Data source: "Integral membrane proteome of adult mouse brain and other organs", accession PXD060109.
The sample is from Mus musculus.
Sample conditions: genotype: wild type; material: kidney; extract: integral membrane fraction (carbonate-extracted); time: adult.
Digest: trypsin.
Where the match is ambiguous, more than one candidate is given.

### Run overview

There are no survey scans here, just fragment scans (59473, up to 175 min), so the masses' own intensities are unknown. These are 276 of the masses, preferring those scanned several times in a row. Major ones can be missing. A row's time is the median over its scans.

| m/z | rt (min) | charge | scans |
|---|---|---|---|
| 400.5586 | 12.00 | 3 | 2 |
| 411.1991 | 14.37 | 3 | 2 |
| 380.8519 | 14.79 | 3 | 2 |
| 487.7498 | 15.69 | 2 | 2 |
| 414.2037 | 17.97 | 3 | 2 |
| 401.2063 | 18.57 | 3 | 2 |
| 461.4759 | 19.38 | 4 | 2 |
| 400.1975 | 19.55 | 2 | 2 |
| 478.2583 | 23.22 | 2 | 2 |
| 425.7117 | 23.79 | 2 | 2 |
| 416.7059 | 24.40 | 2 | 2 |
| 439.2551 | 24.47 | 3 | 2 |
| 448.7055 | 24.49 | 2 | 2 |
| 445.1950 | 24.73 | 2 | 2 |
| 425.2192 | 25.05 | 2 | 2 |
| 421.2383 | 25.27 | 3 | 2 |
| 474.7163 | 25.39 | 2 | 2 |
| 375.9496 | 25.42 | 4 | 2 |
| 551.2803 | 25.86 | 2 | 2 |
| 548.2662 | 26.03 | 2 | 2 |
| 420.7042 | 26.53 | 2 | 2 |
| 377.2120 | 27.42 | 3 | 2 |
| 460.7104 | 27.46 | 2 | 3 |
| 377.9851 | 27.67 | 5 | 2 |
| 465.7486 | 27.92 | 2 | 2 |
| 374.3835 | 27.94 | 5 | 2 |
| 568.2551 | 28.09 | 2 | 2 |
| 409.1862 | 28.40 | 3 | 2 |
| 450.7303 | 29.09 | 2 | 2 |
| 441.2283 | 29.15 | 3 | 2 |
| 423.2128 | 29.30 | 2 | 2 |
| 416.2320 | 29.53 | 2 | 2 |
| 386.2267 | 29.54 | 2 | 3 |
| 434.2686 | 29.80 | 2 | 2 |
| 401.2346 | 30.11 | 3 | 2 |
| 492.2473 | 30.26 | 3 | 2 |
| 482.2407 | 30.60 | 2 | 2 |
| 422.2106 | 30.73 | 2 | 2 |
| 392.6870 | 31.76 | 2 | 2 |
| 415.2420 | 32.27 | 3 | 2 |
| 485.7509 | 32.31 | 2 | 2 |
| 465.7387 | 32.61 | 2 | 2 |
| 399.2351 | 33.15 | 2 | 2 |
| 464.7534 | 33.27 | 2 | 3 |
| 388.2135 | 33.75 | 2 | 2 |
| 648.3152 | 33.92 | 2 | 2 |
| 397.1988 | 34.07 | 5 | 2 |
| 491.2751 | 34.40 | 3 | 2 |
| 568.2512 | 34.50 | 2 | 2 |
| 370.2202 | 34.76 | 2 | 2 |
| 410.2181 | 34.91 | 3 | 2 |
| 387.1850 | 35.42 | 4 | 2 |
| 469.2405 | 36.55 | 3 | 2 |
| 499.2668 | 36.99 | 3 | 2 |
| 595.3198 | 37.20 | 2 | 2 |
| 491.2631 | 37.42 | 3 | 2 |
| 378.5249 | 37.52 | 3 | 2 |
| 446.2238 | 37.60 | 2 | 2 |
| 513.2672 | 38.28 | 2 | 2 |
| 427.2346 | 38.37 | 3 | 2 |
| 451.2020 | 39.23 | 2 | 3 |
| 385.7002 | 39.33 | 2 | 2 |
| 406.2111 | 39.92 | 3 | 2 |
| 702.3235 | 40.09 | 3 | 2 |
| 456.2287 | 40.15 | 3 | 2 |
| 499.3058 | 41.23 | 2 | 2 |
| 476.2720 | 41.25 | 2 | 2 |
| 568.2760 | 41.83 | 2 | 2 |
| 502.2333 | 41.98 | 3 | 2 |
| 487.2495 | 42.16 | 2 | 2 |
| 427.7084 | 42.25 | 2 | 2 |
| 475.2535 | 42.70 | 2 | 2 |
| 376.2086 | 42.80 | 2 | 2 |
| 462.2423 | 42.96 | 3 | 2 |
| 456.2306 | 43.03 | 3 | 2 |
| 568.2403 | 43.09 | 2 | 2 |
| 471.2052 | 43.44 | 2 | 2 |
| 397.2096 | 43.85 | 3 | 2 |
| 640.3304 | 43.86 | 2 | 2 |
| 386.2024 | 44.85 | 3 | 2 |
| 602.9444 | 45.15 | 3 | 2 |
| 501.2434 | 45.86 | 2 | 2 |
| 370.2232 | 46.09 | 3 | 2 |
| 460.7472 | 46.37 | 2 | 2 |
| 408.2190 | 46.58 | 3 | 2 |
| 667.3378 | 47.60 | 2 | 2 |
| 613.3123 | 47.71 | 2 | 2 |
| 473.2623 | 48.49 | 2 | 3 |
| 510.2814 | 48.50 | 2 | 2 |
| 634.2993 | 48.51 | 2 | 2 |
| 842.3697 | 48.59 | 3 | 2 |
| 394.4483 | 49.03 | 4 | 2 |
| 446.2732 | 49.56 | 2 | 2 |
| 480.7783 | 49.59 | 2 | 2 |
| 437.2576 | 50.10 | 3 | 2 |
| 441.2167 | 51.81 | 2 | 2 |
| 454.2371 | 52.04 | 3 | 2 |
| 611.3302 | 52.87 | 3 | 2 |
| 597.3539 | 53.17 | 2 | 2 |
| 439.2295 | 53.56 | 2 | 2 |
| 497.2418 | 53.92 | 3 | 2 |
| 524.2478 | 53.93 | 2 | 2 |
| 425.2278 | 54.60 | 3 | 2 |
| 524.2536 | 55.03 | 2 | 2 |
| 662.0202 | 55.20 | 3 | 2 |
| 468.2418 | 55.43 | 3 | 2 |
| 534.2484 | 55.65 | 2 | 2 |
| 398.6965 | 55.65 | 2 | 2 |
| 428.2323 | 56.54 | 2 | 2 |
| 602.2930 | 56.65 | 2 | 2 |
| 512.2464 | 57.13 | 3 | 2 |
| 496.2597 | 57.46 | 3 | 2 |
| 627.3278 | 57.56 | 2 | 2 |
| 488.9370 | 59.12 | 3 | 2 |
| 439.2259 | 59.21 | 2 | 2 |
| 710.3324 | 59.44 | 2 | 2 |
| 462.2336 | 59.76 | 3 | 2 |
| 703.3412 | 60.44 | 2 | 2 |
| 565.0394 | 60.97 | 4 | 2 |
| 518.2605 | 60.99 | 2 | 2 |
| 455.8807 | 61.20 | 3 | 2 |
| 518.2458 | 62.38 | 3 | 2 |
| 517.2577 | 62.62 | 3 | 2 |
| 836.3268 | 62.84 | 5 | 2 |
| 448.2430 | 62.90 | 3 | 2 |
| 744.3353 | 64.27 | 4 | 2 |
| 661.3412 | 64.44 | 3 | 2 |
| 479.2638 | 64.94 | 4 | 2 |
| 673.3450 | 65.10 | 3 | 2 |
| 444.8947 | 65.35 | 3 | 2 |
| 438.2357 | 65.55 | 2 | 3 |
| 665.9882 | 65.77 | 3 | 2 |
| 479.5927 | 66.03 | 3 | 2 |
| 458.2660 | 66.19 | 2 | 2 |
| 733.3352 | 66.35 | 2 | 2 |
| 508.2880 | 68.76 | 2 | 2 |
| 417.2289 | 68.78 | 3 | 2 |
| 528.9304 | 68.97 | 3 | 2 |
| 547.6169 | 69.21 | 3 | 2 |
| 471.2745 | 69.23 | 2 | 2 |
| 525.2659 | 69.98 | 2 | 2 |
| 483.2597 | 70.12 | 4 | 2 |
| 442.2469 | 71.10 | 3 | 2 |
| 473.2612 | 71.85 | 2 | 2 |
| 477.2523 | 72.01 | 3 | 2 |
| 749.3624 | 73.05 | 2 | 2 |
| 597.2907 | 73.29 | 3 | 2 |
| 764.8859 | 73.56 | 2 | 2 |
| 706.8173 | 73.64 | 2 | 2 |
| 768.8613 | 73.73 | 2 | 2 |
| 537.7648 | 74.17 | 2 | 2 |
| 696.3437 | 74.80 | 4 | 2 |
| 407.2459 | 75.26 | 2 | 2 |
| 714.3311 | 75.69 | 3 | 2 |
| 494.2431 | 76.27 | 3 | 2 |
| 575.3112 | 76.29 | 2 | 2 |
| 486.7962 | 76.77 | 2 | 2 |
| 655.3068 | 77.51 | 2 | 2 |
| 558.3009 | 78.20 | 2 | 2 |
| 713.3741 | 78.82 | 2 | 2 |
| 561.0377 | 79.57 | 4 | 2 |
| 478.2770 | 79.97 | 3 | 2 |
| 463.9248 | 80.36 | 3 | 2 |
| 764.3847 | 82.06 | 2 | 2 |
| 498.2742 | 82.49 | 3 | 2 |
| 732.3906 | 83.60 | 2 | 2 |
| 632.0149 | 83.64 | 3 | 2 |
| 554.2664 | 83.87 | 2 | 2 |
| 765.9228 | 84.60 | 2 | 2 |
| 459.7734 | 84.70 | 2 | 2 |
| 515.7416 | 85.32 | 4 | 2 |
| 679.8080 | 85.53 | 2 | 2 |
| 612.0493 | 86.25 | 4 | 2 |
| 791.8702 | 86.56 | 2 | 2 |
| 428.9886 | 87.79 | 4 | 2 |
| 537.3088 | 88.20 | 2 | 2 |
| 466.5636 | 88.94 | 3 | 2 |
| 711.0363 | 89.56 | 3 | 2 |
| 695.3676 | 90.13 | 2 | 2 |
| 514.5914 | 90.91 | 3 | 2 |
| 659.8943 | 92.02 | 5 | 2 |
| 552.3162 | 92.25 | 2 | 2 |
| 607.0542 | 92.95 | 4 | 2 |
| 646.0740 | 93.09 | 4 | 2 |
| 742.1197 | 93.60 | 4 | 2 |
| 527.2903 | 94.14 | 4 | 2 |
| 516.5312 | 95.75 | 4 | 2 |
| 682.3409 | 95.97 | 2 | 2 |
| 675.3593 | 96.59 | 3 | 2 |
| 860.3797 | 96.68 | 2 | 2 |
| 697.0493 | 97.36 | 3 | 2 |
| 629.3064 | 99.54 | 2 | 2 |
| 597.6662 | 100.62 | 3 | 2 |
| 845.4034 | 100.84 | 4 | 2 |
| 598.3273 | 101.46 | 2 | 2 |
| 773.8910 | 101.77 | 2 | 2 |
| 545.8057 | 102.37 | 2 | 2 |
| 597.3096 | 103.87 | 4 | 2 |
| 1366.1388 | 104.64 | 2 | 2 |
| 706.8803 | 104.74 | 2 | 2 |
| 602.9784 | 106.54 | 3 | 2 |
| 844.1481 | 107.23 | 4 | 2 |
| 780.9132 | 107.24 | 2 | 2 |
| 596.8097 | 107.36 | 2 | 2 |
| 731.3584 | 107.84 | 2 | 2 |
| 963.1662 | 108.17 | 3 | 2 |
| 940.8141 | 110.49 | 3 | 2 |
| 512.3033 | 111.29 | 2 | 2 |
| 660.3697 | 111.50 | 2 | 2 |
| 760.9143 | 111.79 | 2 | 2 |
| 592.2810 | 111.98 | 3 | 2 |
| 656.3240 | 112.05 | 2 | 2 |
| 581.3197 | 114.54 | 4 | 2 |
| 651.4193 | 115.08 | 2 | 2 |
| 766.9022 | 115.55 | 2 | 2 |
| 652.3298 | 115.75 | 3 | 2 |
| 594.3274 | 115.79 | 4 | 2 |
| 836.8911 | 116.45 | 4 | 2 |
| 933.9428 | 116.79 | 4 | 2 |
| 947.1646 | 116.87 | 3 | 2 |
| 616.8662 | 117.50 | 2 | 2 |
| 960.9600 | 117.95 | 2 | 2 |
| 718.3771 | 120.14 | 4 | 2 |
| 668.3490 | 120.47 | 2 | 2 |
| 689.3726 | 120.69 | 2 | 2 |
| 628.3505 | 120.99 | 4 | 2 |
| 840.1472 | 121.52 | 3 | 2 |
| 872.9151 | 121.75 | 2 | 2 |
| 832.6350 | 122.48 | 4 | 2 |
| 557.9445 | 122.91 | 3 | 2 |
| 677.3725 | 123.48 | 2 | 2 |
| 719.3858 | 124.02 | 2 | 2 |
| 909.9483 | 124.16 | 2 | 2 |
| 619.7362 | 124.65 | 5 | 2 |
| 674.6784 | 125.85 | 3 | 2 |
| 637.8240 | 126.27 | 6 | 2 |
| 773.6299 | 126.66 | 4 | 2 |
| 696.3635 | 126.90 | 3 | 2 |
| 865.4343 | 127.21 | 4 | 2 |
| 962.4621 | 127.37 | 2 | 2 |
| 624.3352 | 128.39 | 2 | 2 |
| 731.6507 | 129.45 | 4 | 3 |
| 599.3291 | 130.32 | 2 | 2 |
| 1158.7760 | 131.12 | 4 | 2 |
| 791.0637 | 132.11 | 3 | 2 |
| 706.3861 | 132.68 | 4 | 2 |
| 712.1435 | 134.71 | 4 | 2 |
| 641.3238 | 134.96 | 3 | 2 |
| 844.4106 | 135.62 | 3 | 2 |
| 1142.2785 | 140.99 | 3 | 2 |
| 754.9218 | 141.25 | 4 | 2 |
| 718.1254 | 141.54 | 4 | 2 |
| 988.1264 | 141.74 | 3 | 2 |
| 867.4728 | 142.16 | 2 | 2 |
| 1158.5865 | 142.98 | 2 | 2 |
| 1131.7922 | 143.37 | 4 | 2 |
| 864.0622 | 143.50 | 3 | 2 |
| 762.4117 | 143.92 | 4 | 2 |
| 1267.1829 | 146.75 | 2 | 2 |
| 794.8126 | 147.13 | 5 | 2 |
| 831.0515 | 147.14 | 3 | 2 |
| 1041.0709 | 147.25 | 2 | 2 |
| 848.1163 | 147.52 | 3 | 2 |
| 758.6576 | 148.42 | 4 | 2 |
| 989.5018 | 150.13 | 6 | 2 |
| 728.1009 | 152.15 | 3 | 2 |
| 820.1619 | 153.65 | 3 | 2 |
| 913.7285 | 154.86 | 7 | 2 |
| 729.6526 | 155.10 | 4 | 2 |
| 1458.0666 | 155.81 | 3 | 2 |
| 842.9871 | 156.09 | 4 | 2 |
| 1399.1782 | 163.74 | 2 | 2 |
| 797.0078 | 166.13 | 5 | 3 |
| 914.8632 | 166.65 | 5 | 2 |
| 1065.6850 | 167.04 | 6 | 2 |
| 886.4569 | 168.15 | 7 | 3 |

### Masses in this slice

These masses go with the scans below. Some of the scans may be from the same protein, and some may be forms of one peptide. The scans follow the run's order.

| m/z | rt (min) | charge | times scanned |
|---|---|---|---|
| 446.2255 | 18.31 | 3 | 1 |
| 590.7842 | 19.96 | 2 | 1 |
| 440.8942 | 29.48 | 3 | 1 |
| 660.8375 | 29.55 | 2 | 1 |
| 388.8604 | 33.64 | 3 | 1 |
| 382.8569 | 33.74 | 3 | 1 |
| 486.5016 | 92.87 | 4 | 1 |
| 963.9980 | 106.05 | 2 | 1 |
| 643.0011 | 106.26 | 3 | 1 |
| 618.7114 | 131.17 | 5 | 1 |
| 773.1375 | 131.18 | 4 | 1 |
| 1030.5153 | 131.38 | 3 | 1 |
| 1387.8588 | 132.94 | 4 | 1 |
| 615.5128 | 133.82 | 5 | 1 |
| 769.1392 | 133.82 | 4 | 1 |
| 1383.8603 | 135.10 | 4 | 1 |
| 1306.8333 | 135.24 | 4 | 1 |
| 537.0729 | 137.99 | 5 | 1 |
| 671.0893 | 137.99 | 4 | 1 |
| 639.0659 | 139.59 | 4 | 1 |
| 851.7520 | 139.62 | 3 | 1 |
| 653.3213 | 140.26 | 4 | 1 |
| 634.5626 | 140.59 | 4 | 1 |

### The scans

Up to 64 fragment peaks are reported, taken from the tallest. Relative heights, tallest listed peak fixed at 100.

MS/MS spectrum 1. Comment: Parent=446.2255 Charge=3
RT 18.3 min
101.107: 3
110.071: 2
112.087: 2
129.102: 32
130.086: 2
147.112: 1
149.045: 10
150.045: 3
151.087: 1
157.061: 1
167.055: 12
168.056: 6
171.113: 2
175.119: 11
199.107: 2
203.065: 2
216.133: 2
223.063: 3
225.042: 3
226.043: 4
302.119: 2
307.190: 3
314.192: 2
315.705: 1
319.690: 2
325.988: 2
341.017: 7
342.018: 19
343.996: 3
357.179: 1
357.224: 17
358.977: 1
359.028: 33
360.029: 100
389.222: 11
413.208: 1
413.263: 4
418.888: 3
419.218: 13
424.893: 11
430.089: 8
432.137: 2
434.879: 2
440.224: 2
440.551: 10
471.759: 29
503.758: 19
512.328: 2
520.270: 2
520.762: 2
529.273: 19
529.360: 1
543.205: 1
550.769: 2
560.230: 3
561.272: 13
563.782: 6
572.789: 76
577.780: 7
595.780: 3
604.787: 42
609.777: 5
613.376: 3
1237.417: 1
Leading candidate: KSDGGDM(ox)TVVRR
Match confidence: 99%
From: Low-density lipoprotein receptor-related protein 2 (Lrp2, A2ARV4)
Fragment matches: 101.11 = a1, 112.09 = imm. R-NH3, 175.12 = y1, 199.11 = b2-NH3, 216.13 = b2, 307.19 = y5-NH3^2, 314.19 = y2-NH3, 315.71 = y5^2, 357.22 = y6-CH4SO^2, 389.22 = y6^2, 413.26 = y3-NH3, 424.89 = parent-CH4SO^3, 440.22 = parent-H2O^3, 440.55 = parent-NH3^3, 471.76 = y9-CH4SO^2, 503.76 = y9^2, 512.33 = y4-NH3, 529.27 = y10-CH4SO^2, 529.36 = y4, 543.21 = b6-NH3, 560.23 = b6, 561.27 = y10^2, 572.79 = y11-CH4SO^2, 595.78 = y11-H2O^2, 604.79 = y11^2, 613.38 = y5-NH3

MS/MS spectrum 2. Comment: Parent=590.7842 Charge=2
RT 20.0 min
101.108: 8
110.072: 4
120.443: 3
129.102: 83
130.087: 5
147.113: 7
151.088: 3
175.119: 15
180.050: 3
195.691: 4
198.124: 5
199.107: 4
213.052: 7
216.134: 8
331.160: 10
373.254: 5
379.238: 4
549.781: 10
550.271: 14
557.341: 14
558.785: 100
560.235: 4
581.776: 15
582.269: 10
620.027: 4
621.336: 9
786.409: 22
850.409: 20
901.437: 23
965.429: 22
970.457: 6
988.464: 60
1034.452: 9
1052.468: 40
Relative to scan 1, the neutral mass is about 156.10 Da lighter. Recurring here: that scan's b2, b6 and y1. Moved by the same mass: that scan's y4 to 373.25 (y3 here).
Leading candidate: KSDGGDM(ox)TVVR
Match confidence: 99%
From: Low-density lipoprotein receptor-related protein 2 (Lrp2, A2ARV4)
Fragment matches: 101.11 = a1, 175.12 = y1, 198.12 = b2-H2O, 199.11 = b2-NH3, 216.13 = b2, 331.16 = b3, 373.25 = y3, 557.34 = y5-CH4SO, 558.79 = parent-CH4SO^2, 560.24 = b6, 581.78 = parent-H2O^2, 582.27 = parent-NH3^2, 621.34 = y5, 786.41 = y8-CH4SO, 850.41 = y8, 901.44 = y9-CH4SO, 965.43 = y9, 988.46 = y10-CH4SO, 1034.45 = y10-H2O, 1052.47 = y10

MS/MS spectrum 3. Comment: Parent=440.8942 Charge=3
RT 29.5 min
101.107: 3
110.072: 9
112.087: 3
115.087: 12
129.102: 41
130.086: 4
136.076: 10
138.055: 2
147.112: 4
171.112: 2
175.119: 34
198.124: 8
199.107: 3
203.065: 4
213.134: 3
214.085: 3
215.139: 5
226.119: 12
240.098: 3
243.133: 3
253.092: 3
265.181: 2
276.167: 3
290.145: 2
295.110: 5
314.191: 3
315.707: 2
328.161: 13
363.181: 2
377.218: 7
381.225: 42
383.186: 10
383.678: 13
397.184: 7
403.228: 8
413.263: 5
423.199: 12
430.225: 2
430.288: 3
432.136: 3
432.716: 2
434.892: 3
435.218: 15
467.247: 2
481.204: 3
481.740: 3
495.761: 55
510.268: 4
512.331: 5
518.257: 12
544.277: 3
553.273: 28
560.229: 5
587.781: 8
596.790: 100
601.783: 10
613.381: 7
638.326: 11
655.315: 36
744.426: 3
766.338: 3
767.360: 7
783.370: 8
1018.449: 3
Relative to scan 1, the neutral mass is about 15.99 Da lighter. Shared peaks include scan 1's b6, y1 and y5^2. Shifted by that mass, divided by the ion's charge: scan 1's y6^2 to 381.23, y9^2 to 495.76, y10^2 to 553.27, y11^2 to 596.79.
Leading candidate: KSDGGDMTVVRR
Match confidence: 99%
From: Low-density lipoprotein receptor-related protein 2 (Lrp2, A2ARV4)
Fragment matches: 101.11 = a1, 112.09 = imm. R-NH3, 175.12 = y1, 198.12 = b2-H2O, 199.11 = b2-NH3, 203.07 = int SD, 265.18 = y4^2, 314.19 = y2-NH3, 315.71 = y5^2, 381.23 = y6^2, 413.26 = y3-NH3, 430.23 = y7-NH3^2, 430.29 = y3, 434.89 = parent-H2O^3, 435.22 = parent-NH3^3, 467.25 = y8^2, 495.76 = y9^2, 512.33 = y4-NH3, 553.27 = y10^2, 560.23 = b6, 587.78 = y11-H2O^2, 596.79 = y11^2, 613.38 = y5-NH3, 744.43 = y6-NH3

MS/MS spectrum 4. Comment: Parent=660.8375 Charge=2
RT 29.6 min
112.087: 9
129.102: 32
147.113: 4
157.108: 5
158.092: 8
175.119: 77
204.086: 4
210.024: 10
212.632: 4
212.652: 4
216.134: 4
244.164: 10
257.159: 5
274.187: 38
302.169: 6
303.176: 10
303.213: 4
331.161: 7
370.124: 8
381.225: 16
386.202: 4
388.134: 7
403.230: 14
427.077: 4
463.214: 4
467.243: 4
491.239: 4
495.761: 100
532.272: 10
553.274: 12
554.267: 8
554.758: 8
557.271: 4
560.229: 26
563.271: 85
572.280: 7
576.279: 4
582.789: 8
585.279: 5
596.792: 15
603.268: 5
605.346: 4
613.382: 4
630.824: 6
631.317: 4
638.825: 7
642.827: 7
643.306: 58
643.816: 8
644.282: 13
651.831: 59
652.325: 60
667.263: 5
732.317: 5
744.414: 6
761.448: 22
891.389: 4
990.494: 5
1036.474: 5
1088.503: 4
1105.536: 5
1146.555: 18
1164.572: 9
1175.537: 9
Same neutral mass as scan 3, in a different charge state and at about the same time. Recurring here: that scan's b6, y1, y6^2, y9^2, y10^2 and y11^2.
Leading candidate: KSDGGDMTVVRR
Match confidence: 98%
From: Low-density lipoprotein receptor-related protein 2 (Lrp2, A2ARV4)
Fragment matches: 112.09 = imm. R-NH3, 157.11 = y1-H2O, 158.09 = y1-NH3, 175.12 = y1, 216.13 = b2, 331.16 = b3, 381.23 = y6^2, 495.76 = y9^2, 553.27 = y10^2, 560.23 = b6, 596.79 = y11^2, 613.38 = y5-NH3, 651.83 = parent-H2O^2, 652.33 = parent-NH3^2, 744.41 = y6-NH3, 761.45 = y6, 891.39 = b9, 1088.50 = y10-NH3, 1105.54 = y10, 1146.56 = b11, 1175.54 = y11-NH3

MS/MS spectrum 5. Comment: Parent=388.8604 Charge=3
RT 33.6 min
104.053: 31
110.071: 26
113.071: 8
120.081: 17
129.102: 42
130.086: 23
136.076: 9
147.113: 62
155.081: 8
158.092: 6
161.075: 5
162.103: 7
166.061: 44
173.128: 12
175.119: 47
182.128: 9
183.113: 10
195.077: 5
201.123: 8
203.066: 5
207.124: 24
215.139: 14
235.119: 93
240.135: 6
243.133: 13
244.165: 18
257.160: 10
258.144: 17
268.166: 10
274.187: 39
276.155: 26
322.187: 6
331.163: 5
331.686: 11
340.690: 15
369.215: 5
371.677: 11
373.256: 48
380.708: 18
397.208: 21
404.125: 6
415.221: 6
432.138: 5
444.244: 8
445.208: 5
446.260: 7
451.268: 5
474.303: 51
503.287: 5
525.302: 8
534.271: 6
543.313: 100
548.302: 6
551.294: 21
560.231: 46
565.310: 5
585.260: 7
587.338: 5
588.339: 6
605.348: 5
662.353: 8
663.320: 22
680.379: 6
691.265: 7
Against scan 2, the neutral mass is about 15.99 Da lighter. Recurring here: that scan's b3, b6, y1 and y3. Moved by the same mass: scan 2's y5 to 605.35.
Leading candidate: KSDGGDMTVVR
Match confidence: 99%
From: Low-density lipoprotein receptor-related protein 2 (Lrp2, A2ARV4)
Fragment matches: 104.05 = imm. M, 158.09 = y1-NH3, 175.12 = y1, 257.16 = y2-NH3, 274.19 = y2, 331.16 = b3, 373.26 = y3, 445.21 = b5, 474.30 = y4, 560.23 = b6, 587.34 = y5-H2O, 605.35 = y5, 691.27 = b7

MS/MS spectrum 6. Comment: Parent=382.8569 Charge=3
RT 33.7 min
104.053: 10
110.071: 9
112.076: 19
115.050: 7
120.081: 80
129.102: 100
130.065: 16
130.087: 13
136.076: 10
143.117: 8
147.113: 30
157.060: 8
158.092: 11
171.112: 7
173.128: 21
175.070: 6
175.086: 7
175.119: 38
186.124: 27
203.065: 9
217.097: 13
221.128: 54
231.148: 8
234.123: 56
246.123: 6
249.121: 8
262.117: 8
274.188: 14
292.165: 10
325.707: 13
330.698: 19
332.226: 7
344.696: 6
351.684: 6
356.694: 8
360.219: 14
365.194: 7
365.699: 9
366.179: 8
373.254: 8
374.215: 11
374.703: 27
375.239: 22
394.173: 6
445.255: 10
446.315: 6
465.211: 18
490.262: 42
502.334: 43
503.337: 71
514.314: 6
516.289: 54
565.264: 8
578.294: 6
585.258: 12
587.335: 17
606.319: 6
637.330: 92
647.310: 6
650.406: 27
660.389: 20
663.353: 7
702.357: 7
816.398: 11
Leading candidate: KSDGGDMT(-h2o)VVR
Match confidence: 35%
From: Low-density lipoprotein receptor-related protein 2 (Lrp2, A2ARV4), if the peptide is right
Fragment matches: 104.05 = imm. M, 158.09 = y1-NH3, 175.12 = y1, 274.19 = y2, 351.68 = y6^2, 373.25 = y3, 587.34 = y5, 702.36 = y6, 816.40 = y8

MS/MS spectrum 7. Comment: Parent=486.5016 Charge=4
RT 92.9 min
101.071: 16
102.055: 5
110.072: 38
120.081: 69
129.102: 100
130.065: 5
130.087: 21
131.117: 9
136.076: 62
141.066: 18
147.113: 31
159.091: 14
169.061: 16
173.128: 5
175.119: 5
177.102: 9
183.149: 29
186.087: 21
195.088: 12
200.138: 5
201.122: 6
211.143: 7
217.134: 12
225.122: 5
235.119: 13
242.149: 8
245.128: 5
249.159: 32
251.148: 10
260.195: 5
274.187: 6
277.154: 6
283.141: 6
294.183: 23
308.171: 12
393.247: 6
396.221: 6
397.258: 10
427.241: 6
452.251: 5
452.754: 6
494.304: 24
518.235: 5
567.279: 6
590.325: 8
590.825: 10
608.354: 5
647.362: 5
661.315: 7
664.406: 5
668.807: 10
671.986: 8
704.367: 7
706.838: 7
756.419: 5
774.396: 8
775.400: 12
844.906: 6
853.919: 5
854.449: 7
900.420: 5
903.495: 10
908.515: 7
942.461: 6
Leading candidate: LGHVDQM(ox)THPFGLTVFK
Match confidence: 99%
From: Low-density lipoprotein receptor-related protein 2 (Lrp2, A2ARV4)
Fragment matches: 101.07 = imm. Q, 110.07 = imm. H, 120.08 = imm. F, 129.10 = y1-H2O, 130.09 = y1-NH3, 147.11 = y1, 277.15 = y2-NH3, 294.18 = y2, 308.17 = b3, 393.25 = y3, 494.30 = y4, 518.24 = b9^2, 664.41 = y6, 668.81 = b12^2, 908.52 = y8

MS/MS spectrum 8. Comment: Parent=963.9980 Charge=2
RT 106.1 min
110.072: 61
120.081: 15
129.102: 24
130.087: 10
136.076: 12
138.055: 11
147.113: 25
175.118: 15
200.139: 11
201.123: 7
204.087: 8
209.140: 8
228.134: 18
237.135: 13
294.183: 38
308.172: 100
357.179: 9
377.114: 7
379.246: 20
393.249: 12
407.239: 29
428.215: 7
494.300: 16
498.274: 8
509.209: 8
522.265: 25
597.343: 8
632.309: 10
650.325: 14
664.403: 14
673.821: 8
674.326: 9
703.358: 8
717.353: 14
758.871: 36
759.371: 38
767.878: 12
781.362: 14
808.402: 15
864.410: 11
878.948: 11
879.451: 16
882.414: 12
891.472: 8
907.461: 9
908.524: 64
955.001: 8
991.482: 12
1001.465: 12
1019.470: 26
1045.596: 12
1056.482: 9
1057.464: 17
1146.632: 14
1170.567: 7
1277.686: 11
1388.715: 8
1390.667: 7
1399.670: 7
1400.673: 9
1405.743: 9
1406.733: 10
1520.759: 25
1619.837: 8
Relative to scan 7, the neutral mass is about 16.00 Da lighter. Recurring here: scan 7's b3, y1, y2, y3, y4, y6 and y8.
Leading candidate: LGHVDQMTHPFGLTVFK
Match confidence: 99%
From: Low-density lipoprotein receptor-related protein 2 (Lrp2, A2ARV4)
Fragment matches: 110.07 = imm. H, 120.08 = imm. F, 129.10 = y1-H2O, 130.09 = y1-NH3, 147.11 = y1, 201.12 = int TV, 209.14 = int HV-CO, 237.14 = int HV, 294.18 = y2, 308.17 = b3, 379.25 = a4, 393.25 = y3, 407.24 = b4, 494.30 = y4, 522.27 = b5, 632.31 = b11^2, 650.33 = b6, 664.40 = y6, 703.36 = y12^2, 717.35 = b13^2, 758.87 = b14-H2O^2, 759.37 = b14-NH3^2, 767.88 = b14^2, 781.36 = b7, 808.40 = b15-H2O^2, 864.41 = b8-H2O, 878.95 = y15^2, 879.45 = y15^2 13C, 882.41 = b8, 907.46 = y16^2, 908.52 = y8, 955.00 = parent-H2O^2, 991.48 = a9, 1001.47 = b9-H2O, 1019.47 = b9, 1045.60 = y9, 1146.63 = y10, 1277.69 = y11, 1388.72 = y12-NH3, 1405.74 = y12, 1520.76 = y13, 1619.84 = y14

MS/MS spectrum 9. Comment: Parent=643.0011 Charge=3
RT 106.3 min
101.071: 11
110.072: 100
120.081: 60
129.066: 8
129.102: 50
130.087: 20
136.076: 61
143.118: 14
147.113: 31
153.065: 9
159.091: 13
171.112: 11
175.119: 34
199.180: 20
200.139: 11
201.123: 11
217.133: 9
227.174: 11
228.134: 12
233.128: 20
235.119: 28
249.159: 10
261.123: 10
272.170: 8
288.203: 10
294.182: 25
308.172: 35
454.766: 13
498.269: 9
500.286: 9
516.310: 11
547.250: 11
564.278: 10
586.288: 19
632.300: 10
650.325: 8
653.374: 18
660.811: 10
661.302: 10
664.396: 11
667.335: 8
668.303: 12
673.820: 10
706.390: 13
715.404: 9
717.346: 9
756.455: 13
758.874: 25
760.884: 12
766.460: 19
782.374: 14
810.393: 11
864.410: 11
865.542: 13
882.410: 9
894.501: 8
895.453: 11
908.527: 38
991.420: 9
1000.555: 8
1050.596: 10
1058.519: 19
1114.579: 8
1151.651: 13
The same neutral mass as scan 8, at another charge and at about the same time. Shared peaks include that scan's b6, b8, b11^2, b13^2, y1, y2, y6 and y8.
Leading candidate: LGHVDQMTHPFGLTVFK
Match confidence: 99%
From: Low-density lipoprotein receptor-related protein 2 (Lrp2, A2ARV4)
Fragment matches: 101.07 = imm. Q, 110.07 = imm. H, 120.08 = imm. F, 129.10 = y1-H2O, 130.09 = y1-NH3, 143.12 = a2, 147.11 = y1, 171.11 = b2, 201.12 = int TV, 235.12 = int HP, 294.18 = y2, 308.17 = b3, 454.77 = y8^2, 632.30 = b11^2, 650.33 = b6, 660.81 = b12^2, 664.40 = y6, 717.35 = b13^2, 758.87 = b14-H2O^2, 760.88 = y13^2, 864.41 = b8-H2O, 882.41 = b8, 908.53 = y8

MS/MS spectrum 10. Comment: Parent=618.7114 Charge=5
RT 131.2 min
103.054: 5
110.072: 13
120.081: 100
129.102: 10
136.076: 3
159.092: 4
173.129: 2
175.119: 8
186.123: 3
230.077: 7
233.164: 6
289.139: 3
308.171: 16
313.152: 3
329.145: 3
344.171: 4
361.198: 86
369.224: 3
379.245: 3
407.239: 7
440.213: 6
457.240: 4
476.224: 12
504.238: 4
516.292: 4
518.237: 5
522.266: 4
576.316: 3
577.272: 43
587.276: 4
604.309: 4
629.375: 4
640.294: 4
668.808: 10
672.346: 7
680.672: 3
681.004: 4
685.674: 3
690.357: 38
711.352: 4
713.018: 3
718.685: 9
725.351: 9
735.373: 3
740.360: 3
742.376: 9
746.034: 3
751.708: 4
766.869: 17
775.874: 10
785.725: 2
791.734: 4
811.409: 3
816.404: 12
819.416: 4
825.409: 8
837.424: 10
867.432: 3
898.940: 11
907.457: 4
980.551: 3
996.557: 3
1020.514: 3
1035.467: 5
Compared with scan 7, the neutral mass is about 1146.54 Da heavier. The peaks in common include that scan's b3, b9^2 and b12^2.
Leading candidate: LGHVDQM(ox)THPFGLTVFKDNVFLTDWR
Match confidence: 99%
From: Low-density lipoprotein receptor-related protein 2 (Lrp2, A2ARV4)
Fragment matches: 110.07 = imm. H, 120.08 = imm. F, 159.09 = imm. W, 175.12 = y1, 230.08 = int DN, 289.14 = y4^2, 308.17 = b3, 329.15 = int DNV, 344.17 = y2-NH3, 361.20 = y2, 379.25 = a4, 407.24 = b4, 457.24 = int KDNV, 476.22 = y3, 518.24 = b9^2, 522.27 = b5, 577.27 = y4, 640.29 = b11^2, 668.81 = b12^2, 672.35 = y5-H2O, 680.67 = b18^3, 681.00 = b18^3 13C, 690.36 = y5, 718.69 = b19^3, 725.35 = b13^2, 751.71 = b20^3, 766.87 = b14-H2O^2, 775.87 = b14^2, 816.40 = b15-H2O^2, 819.42 = y6-H2O, 825.41 = b15^2, 837.42 = y6, 898.94 = b16^2, 1035.47 = b9

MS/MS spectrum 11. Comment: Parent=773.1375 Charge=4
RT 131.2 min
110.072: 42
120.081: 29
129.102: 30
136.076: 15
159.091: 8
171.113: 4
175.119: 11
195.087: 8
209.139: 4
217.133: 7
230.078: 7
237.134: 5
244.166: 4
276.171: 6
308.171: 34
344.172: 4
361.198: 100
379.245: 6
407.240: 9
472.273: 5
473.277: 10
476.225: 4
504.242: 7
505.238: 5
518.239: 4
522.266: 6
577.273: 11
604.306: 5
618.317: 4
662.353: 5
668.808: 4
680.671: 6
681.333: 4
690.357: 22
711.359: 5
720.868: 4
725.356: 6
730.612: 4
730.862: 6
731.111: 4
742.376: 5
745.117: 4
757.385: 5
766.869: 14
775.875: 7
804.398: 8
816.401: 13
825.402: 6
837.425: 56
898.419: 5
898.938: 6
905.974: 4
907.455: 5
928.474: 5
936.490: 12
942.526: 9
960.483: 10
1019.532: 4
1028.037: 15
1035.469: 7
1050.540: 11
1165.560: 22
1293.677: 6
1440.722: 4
Same neutral mass as scan 10, in a different charge state and at about the same time. Recurring here: that scan's b16^2, b18^3, y1, y2, y3, y4, y5 and y6.
Leading candidate: LGHVDQM(ox)THPFGLTVFKDNVFLTDWR
Match confidence: 99%
From: Low-density lipoprotein receptor-related protein 2 (Lrp2, A2ARV4)
Fragment matches: 110.07 = imm. H, 120.08 = imm. F, 159.09 = imm. W, 171.11 = b2, 175.12 = y1, 195.09 = int GH, 209.14 = int HV-CO, 230.08 = int DN, 237.13 = int HV, 276.17 = int FK, 308.17 = b3, 344.17 = y2-NH3, 361.20 = y2, 379.25 = a4, 407.24 = b4, 476.23 = y3, 505.24 = int FKDN, 518.24 = b9^2, 522.27 = b5, 577.27 = y4, 668.81 = b12^2, 680.67 = b18^3, 690.36 = y5, 720.87 = y11^2, 725.36 = b13^2, 730.61 = y24^4, 730.86 = y24^4 13C, 731.11 = y24^4 13C2, 766.87 = b14-H2O^2, 775.88 = b14^2, 816.40 = b15-H2O^2, 825.40 = b15^2, 837.43 = y6, 898.94 = b16^2, 905.97 = y15^2, 936.49 = y7, 1019.53 = y17-NH3^2, 1028.04 = y17^2, 1035.47 = b9, 1050.54 = y8, 1165.56 = y9, 1440.72 = y11

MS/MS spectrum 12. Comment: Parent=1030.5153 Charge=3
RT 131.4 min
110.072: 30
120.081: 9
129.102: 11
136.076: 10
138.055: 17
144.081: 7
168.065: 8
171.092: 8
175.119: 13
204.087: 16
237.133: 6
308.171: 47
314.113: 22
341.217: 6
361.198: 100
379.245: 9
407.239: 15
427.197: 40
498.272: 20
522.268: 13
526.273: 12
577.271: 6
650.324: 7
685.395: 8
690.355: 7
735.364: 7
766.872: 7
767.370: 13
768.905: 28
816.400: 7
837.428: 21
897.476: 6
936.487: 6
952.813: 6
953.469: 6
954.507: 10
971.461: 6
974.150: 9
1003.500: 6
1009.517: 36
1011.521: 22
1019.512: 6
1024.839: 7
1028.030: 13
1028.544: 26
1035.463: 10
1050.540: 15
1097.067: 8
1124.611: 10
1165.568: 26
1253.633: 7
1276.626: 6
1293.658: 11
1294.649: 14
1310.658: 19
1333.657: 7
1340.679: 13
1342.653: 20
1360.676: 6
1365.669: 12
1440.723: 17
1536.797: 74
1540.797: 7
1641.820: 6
The same neutral mass as scan 11, at another charge and at about the same time. Recurring here: scan 11's y4, y5, y6, y7, y8, y9, y11 and y17^2.
Leading candidate: LGHVDQM(ox)THPFGLTVFKDNVFLTDWR
Match confidence: 99%
From: Low-density lipoprotein receptor-related protein 2 (Lrp2, A2ARV4)
Fragment matches: 110.07 = imm. H, 120.08 = imm. F, 175.12 = y1, 237.13 = int HV, 308.17 = b3, 361.20 = y2, 379.25 = a4, 407.24 = b4, 522.27 = b5, 577.27 = y4, 650.32 = b6, 690.36 = y5, 766.87 = b14-H2O^2, 767.37 = b14-NH3^2, 816.40 = b15-H2O^2, 837.43 = y6, 936.49 = y7, 1019.51 = y17-NH3^2, 1024.84 = parent-NH3^3, 1028.03 = y17^2, 1035.46 = b9, 1050.54 = y8, 1165.57 = y9, 1276.63 = y10-NH3, 1293.66 = y10, 1440.72 = y11

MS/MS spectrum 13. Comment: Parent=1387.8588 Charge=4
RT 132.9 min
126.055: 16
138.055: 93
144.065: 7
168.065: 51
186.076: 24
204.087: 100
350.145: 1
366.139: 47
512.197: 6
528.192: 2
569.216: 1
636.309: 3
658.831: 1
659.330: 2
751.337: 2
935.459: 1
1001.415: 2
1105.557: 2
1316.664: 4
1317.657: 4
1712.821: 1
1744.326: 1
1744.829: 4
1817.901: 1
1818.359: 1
Leading candidate: no reliable match

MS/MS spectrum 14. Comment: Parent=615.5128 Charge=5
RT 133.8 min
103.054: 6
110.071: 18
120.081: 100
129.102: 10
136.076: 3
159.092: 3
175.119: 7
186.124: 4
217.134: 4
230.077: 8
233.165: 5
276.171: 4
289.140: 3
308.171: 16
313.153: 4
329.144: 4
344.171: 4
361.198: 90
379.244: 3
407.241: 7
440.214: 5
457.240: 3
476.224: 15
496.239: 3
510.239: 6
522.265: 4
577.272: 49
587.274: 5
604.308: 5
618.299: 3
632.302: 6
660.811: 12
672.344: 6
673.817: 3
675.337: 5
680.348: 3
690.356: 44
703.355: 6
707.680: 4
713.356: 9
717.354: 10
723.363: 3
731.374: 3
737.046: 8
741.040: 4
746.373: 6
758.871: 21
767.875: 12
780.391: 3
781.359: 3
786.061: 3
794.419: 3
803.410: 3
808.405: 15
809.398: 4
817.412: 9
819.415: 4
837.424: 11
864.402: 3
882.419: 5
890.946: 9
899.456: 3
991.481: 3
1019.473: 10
Against scan 10, the neutral mass is about 15.99 Da lighter. Recurring here: that scan's b5, y1, y2, y3, y4, y4^2, y5 and y6. Moved by the same mass, divided by the ion's charge: that scan's b9 to 1019.47, b9^2 to 510.24, b11^2 to 632.30, b12^2 to 660.81, b13^2 to 717.35.
Leading candidate: LGHVDQMTHPFGLTVFKDNVFLTDWR
Match confidence: 99%
From: Low-density lipoprotein receptor-related protein 2 (Lrp2, A2ARV4)
Fragment matches: 110.07 = imm. H, 120.08 = imm. F, 159.09 = imm. W, 175.12 = y1, 230.08 = int DN, 276.17 = int FK, 289.14 = y4^2, 308.17 = b3, 329.14 = int DNV, 344.17 = y2-NH3, 361.20 = y2, 379.24 = a4, 407.24 = b4, 457.24 = int KDNV, 476.22 = y3, 510.24 = b9^2, 522.27 = b5, 577.27 = y4, 632.30 = b11^2, 660.81 = b12^2, 672.34 = y5-H2O, 675.34 = b18^3, 690.36 = y5, 713.36 = b19^3, 717.35 = b13^2, 731.37 = y18^3, 746.37 = b20^3, 758.87 = b14-H2O^2, 767.88 = b14^2, 781.36 = b7, 808.41 = b15-H2O^2, 817.41 = b15^2, 819.42 = y6-H2O, 837.42 = y6, 864.40 = b8-H2O, 882.42 = b8, 890.95 = b16^2, 991.48 = a9, 1019.47 = b9

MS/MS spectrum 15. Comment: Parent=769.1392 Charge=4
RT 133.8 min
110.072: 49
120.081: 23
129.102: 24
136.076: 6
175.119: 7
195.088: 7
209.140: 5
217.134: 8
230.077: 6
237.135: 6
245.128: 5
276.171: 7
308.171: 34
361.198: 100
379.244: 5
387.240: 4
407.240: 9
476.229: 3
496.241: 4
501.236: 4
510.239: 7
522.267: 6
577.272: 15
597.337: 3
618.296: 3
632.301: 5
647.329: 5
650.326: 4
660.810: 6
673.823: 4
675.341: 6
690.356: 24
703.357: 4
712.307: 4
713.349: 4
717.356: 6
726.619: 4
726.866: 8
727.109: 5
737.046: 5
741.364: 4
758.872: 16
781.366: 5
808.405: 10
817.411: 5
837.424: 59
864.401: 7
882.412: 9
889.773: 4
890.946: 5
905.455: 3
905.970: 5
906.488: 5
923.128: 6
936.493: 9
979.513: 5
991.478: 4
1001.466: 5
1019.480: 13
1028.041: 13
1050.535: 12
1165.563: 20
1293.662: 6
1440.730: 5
Same neutral mass as scan 14, at another charge and at about the same time. Recurring here: that scan's b18^3, b19^3, y1, y2, y3, y4, y5 and y6.
Leading candidate: LGHVDQMTHPFGLTVFKDNVFLTDWR
Match confidence: 99%
From: Low-density lipoprotein receptor-related protein 2 (Lrp2, A2ARV4)
Fragment matches: 110.07 = imm. H, 120.08 = imm. F, 175.12 = y1, 195.09 = int GH, 209.14 = int HV-CO, 217.13 = int PF-CO, 230.08 = int DN, 237.14 = int HV, 245.13 = int PF, 276.17 = int FK, 308.17 = b3, 361.20 = y2, 379.24 = a4, 407.24 = b4, 476.23 = y3, 501.24 = b9-H2O^2, 510.24 = b9^2, 522.27 = b5, 577.27 = y4, 632.30 = b11^2, 647.33 = y10^2, 650.33 = b6, 660.81 = b12^2, 675.34 = b18^3, 690.36 = y5, 713.35 = b19^3, 717.36 = b13^2, 758.87 = b14-H2O^2, 781.37 = b7, 808.41 = b15-H2O^2, 817.41 = b15^2, 837.42 = y6, 864.40 = b8-H2O, 882.41 = b8, 889.77 = y22^3, 890.95 = b16^2, 905.97 = y15^2, 936.49 = y7, 979.51 = y16^2, 991.48 = a9, 1001.47 = b9-H2O, 1019.48 = b9, 1028.04 = y17^2, 1050.54 = y8, 1165.56 = y9, 1293.66 = y10, 1440.73 = y11

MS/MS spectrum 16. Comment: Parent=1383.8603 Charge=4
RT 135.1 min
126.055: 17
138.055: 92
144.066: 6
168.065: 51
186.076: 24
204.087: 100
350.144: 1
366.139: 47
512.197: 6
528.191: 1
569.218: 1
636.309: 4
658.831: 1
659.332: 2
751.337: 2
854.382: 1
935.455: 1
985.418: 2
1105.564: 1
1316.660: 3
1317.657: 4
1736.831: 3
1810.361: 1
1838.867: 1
Leading candidate: unknown

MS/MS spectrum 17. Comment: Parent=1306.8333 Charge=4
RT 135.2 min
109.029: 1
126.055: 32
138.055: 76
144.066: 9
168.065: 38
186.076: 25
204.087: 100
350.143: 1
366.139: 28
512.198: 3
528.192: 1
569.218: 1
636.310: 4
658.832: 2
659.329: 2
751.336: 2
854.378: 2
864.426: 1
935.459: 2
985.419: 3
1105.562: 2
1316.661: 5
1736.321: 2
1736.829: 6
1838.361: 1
Leading candidate: none found

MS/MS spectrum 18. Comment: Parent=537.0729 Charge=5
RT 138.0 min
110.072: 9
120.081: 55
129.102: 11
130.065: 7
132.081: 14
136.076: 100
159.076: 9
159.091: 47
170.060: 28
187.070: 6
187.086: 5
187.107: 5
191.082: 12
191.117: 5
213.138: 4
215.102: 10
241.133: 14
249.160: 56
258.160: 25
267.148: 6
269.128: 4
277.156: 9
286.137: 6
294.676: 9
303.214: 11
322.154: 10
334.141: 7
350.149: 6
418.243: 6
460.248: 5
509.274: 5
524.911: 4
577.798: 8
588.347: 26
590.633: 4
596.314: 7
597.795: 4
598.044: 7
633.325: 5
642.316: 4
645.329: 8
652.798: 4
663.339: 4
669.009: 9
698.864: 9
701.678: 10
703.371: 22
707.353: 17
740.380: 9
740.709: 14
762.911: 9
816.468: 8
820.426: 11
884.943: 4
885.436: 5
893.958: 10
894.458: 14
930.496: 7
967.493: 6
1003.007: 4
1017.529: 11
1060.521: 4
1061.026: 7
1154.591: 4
Leading candidate: LYWVDAFFDKIEHSNLDGLDRK
Match confidence: 99%
From: Low-density lipoprotein receptor-related protein 2 (Lrp2, A2ARV4)
Fragment matches: 110.07 = imm. H, 120.08 = imm. F, 129.10 = y1-H2O, 136.08 = imm. Y, 159.08 = int DA-CO, 159.09 = imm. W, 187.07 = int DA, 187.11 = int VD-CO, 215.10 = int VD, 249.16 = a2, 277.16 = b2, 294.68 = y5^2, 303.21 = y2, 322.15 = int YW-CO, 334.14 = int DAF, 350.15 = int YW, 418.24 = y3, 509.27 = y9^2, 577.80 = y10^2, 588.35 = y5, 596.31 = y15^3, 633.33 = y11-H2O^2, 642.32 = y11^2, 645.33 = y16^3, 669.01 = y17^3, 698.86 = y12^2, 703.37 = y6, 707.35 = y18^3, 740.38 = y19^3, 740.71 = y19^3 13C, 762.91 = y13^2, 816.47 = y7, 820.43 = y14^2, 884.94 = y15-H2O^2, 885.44 = y15-NH3^2, 893.96 = y15^2, 894.46 = y15^2 13C, 930.50 = y8, 967.49 = y16^2, 1003.01 = y17^2, 1017.53 = y9, 1060.52 = y18^2, 1061.03 = y18^2 13C, 1154.59 = y10

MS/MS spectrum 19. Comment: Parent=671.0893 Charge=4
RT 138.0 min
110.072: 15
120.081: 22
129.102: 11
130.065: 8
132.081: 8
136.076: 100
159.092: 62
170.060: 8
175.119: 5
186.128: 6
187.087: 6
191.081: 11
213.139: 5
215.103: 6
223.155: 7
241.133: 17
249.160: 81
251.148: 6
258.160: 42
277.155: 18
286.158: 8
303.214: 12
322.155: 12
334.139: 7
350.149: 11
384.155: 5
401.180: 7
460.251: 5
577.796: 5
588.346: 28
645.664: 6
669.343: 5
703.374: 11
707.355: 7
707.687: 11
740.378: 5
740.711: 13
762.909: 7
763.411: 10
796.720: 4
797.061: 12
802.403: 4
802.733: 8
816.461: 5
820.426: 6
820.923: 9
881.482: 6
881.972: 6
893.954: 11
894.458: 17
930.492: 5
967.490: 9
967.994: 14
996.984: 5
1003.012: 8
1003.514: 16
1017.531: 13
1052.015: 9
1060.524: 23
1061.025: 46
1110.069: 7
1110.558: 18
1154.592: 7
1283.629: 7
Same neutral mass as scan 18, in a different charge state and at about the same time. The peaks in common include scan 18's y13^2, y14^2, y15^2, y16^2, y17^2, y18^2, y18^3 and y19^3.
Leading candidate: LYWVDAFFDKIEHSNLDGLDRK
Match confidence: 99%
From: Low-density lipoprotein receptor-related protein 2 (Lrp2, A2ARV4)
Fragment matches: 110.07 = imm. H, 120.08 = imm. F, 129.10 = y1-H2O, 136.08 = imm. Y, 159.09 = imm. W, 215.10 = int VD, 249.16 = a2, 277.16 = b2, 303.21 = y2, 322.16 = int YW-CO, 334.14 = int DAF, 350.15 = int YW, 401.18 = int WVD, 577.80 = y10^2, 588.35 = y5, 703.37 = y6, 707.36 = y18^3, 707.69 = y18^3 13C, 740.38 = y19^3, 740.71 = y19^3 13C, 762.91 = y13^2, 763.41 = y13^2 13C, 802.40 = y20^3, 802.73 = y20^3 13C, 816.46 = y7, 820.43 = y14^2, 820.92 = y14^2 13C, 893.95 = y15^2, 894.46 = y15^2 13C, 930.49 = y8, 967.49 = y16^2, 967.99 = y16^2 13C, 1003.01 = y17^2, 1003.51 = y17^2 13C, 1017.53 = y9, 1052.02 = y18-NH3^2, 1060.52 = y18^2, 1061.03 = y18^2 13C, 1110.07 = y19^2, 1154.59 = y10, 1283.63 = y11

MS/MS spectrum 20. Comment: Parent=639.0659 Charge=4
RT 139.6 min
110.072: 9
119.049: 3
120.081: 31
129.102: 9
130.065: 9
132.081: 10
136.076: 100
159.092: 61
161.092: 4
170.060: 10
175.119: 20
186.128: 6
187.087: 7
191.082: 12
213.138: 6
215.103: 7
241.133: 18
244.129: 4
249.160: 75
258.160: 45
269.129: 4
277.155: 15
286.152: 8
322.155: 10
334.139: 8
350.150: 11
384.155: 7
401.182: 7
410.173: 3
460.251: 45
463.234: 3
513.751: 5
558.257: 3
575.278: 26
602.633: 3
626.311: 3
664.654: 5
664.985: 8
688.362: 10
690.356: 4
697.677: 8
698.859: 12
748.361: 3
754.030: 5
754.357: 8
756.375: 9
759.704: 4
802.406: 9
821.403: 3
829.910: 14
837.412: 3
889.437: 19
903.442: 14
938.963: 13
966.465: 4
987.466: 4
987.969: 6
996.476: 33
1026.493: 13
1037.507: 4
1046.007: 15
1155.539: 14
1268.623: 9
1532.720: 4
Compared with scan 19, the neutral mass is about 128.09 Da lighter. Recurring here: that scan's b2. Shifted by that mass: scan 19's y2 to 175.12 (y1 here), y5 to 460.25 (y4 here), y6 to 575.28 (y5 here), y7 to 688.36 (y6 here), y8 to 802.41 (y7 here).
Leading candidate: LYWVDAFFDKIEHSNLDGLDR
Match confidence: 99%
From: Low-density lipoprotein receptor-related protein 2 (Lrp2, A2ARV4)
Fragment matches: 110.07 = imm. H, 120.08 = imm. F, 136.08 = imm. Y, 159.09 = imm. W, 175.12 = y1, 215.10 = int VD, 244.13 = int DK, 249.16 = a2, 277.16 = b2, 322.16 = int YW-CO, 334.14 = int DAF, 350.15 = int YW, 401.18 = int WVD, 410.17 = int FFD, 460.25 = y4, 463.23 = b3, 513.75 = y9^2, 558.26 = y5-NH3, 575.28 = y5, 602.63 = y15^3, 626.31 = y16^3, 664.65 = y17^3, 664.99 = y17^3 13C, 688.36 = y6, 690.36 = y12-NH3^2, 697.68 = y18^3, 698.86 = y12^2, 748.36 = b6, 756.38 = y13^2, 759.70 = y19^3, 802.41 = y7, 821.40 = y14-NH3^2, 829.91 = y14^2, 889.44 = y8, 903.44 = y15^2, 938.96 = y16^2, 987.47 = y17-H2O^2, 987.97 = y17-NH3^2, 996.48 = y17^2, 1026.49 = y9, 1046.01 = y18^2, 1155.54 = y10, 1268.62 = y11

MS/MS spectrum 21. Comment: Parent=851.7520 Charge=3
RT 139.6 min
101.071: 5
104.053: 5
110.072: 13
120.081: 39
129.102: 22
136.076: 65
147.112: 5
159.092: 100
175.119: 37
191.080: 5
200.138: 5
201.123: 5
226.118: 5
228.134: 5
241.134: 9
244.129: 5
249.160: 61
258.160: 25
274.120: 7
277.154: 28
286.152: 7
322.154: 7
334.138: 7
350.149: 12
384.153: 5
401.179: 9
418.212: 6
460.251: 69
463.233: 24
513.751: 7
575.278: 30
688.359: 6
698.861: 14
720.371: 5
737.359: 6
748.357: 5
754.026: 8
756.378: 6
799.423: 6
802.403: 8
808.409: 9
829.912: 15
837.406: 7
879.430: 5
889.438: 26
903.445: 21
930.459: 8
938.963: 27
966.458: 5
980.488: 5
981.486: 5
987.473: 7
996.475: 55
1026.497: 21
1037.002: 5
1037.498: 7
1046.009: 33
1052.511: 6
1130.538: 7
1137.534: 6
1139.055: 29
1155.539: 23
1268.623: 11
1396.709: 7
Same neutral mass as scan 20, at another charge and at about the same time. Recurring here: scan 20's y11, y12^2, y13^2, y14^2, y15^2, y16^2, y17^2 and y18^2.
Leading candidate: LYWVDAFFDKIEHSNLDGLDR
Match confidence: 99%
From: Low-density lipoprotein receptor-related protein 2 (Lrp2, A2ARV4)
Fragment matches: 110.07 = imm. H, 120.08 = imm. F, 136.08 = imm. Y, 159.09 = imm. W, 175.12 = y1, 200.14 = int NL-CO, 228.13 = int NL, 244.13 = int DK, 249.16 = a2, 277.15 = b2, 322.15 = int YW-CO, 334.14 = int DAF, 350.15 = int YW, 401.18 = int WVD, 460.25 = y4, 463.23 = b3, 513.75 = y9^2, 575.28 = y5, 688.36 = y6, 698.86 = y12^2, 756.38 = y13^2, 802.40 = y7, 829.91 = y14^2, 889.44 = y8, 903.45 = y15^2, 930.46 = y16-NH3^2, 938.96 = y16^2, 987.47 = y17-H2O^2, 996.48 = y17^2, 1026.50 = y9, 1037.00 = y18-H2O^2, 1037.50 = y18-NH3^2, 1046.01 = y18^2, 1130.54 = y19-NH3^2, 1137.53 = y10-H2O, 1139.06 = y19^2, 1155.54 = y10, 1268.62 = y11, 1396.71 = y12

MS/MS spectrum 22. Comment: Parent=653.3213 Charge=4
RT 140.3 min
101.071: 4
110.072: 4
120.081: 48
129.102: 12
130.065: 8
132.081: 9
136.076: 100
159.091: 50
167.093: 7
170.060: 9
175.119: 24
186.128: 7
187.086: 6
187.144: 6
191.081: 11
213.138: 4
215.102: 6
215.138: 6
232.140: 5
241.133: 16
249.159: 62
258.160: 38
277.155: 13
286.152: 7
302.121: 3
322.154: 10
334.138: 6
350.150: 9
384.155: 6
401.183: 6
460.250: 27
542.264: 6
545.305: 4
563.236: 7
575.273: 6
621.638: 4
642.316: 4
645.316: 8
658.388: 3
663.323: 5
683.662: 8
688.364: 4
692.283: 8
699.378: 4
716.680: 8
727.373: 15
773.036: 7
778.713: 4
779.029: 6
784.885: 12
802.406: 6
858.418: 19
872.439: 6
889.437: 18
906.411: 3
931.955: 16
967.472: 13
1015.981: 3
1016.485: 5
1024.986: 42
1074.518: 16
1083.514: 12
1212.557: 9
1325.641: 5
Compared with scan 20, the neutral mass is about 57.02 Da heavier. Shared peaks include that scan's b2, y1, y4, y5, y6, y7 and y8. Shifted by that mass, divided by the ion's charge: that scan's y9 to 1083.51, y9^2 to 542.26, y10 to 1212.56, y11 to 1325.64, y12^2 to 727.37.
Leading candidate: LYWVDAFFDKIEH(cam)SNLDGLDR
Match confidence: 90%
From: Low-density lipoprotein receptor-related protein 2 (Lrp2, A2ARV4)
Fragment matches: 110.07 = imm. H, 120.08 = imm. F, 136.08 = imm. Y, 159.09 = imm. W, 175.12 = y1, 215.10 = int VD, 249.16 = a2, 258.16 = int WV-CO, 277.16 = b2, 286.15 = int WV, 322.15 = int YW-CO, 334.14 = int DAF, 350.15 = int YW, 401.18 = int WVD, 460.25 = y4, 542.26 = y9^2, 575.27 = y5, 621.64 = y15^3, 645.32 = y16^3, 663.32 = y11^2, 683.66 = y17^3, 688.36 = y6, 716.68 = y18^3, 727.37 = y12^2, 778.71 = y19^3, 784.89 = y13^2, 802.41 = y7, 858.42 = y14^2, 889.44 = y8, 931.96 = y15^2, 967.47 = y16^2, 1015.98 = y17-H2O^2, 1016.49 = y17-H2O^2 13C, 1024.99 = y17^2, 1074.52 = y18^2, 1083.51 = y9, 1212.56 = y10, 1325.64 = y11

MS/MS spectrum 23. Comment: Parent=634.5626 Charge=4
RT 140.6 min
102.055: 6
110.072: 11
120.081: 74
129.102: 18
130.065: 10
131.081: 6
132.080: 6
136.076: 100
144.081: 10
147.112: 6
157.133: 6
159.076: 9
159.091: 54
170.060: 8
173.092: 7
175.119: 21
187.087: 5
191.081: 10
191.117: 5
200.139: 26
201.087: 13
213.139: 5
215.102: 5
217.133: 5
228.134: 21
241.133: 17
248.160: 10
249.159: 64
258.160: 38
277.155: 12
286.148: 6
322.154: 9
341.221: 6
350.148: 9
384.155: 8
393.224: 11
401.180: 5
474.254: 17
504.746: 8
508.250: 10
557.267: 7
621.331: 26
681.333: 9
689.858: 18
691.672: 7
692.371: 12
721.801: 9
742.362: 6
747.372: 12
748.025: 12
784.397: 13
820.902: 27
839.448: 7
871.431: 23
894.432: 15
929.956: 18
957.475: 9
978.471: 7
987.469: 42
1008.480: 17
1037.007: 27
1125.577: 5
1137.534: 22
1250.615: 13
Leading candidate: LYWVDAFFDKIEHSNLDGLD(-h2o)R
Match confidence: 45%
Runners-up: LYWVDAFFDKIEHSNLD(-h2o)GLDR (45%)
The site of the modification is ambiguous.
From: Low-density lipoprotein receptor-related protein 2 (Lrp2, A2ARV4)
Fragment matches (first sequence): 102.06 = imm. E, 110.07 = imm. H, 120.08 = imm. F, 136.08 = imm. Y, 159.09 = imm. W, 175.12 = y1, 200.14 = int NL-CO, 215.10 = int VD, 228.13 = int NL, 249.16 = a2, 277.16 = b2, 322.15 = int YW-CO, 350.15 = int YW, 401.18 = int WVD, 504.75 = y9^2, 557.27 = y5, 689.86 = y12^2, 691.67 = y18^3, 747.37 = y13^2, 784.40 = y7, 820.90 = y14^2, 871.43 = y8, 894.43 = y15^2, 929.96 = y16^2, 978.47 = y17-H2O^2, 987.47 = y17^2, 1008.48 = y9, 1037.01 = y18^2, 1137.53 = y10, 1250.62 = y11

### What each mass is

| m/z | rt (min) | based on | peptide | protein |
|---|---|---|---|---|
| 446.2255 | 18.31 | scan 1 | KSDGGDM(ox)TVVRR | Lrp2 |
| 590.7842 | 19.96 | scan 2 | KSDGGDM(ox)TVVR | Lrp2 |
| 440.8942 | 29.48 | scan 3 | KSDGGDMTVVRR | Lrp2 |
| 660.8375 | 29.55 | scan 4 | KSDGGDMTVVRR | Lrp2 |
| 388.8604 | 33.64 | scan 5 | KSDGGDMTVVR | Lrp2 |
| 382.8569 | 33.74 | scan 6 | KSDGGDMT(-h2o)VVR (only a guess) | Lrp2, if the peptide is right |
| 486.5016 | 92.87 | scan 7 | LGHVDQM(ox)THPFGLTVFK | Lrp2 |
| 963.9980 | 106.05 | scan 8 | LGHVDQMTHPFGLTVFK | Lrp2 |
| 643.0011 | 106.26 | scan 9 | LGHVDQMTHPFGLTVFK | Lrp2 |
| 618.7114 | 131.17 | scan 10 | LGHVDQM(ox)THPFGLTVFKDNVFLTDWR | Lrp2 |
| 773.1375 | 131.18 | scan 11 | LGHVDQM(ox)THPFGLTVFKDNVFLTDWR | Lrp2 |
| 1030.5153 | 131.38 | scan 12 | LGHVDQM(ox)THPFGLTVFKDNVFLTDWR | Lrp2 |
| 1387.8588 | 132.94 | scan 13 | unassigned | - |
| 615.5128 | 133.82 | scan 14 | LGHVDQMTHPFGLTVFKDNVFLTDWR | Lrp2 |
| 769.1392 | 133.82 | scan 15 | LGHVDQMTHPFGLTVFKDNVFLTDWR | Lrp2 |
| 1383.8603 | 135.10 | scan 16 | unassigned | - |
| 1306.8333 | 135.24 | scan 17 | unassigned | - |
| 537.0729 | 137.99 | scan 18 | LYWVDAFFDKIEHSNLDGLDRK | Lrp2 |
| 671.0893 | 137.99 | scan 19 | LYWVDAFFDKIEHSNLDGLDRK | Lrp2 |
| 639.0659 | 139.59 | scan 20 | LYWVDAFFDKIEHSNLDGLDR | Lrp2 |
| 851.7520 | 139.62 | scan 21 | LYWVDAFFDKIEHSNLDGLDR | Lrp2 |
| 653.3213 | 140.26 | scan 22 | LYWVDAFFDKIEH(cam)SNLDGLDR | Lrp2 |
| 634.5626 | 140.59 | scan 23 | LYWVDAFFDKIEHSNLDGLD(-h2o)R (site uncertain) | Lrp2 |

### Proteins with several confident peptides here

- Scans 1, 2, 3, 4, 5, 7, 8, 9, 10, 11, 12, 14, 15, 18, 19, 20, 21, 22 and 23: 6 peptides of Low-density lipoprotein receptor-related protein 2 (Lrp2, A2ARV4). These scans cover residues 883-904, 906-931 and 940-951 of its 4660 residues. Scan 6 may belong here too.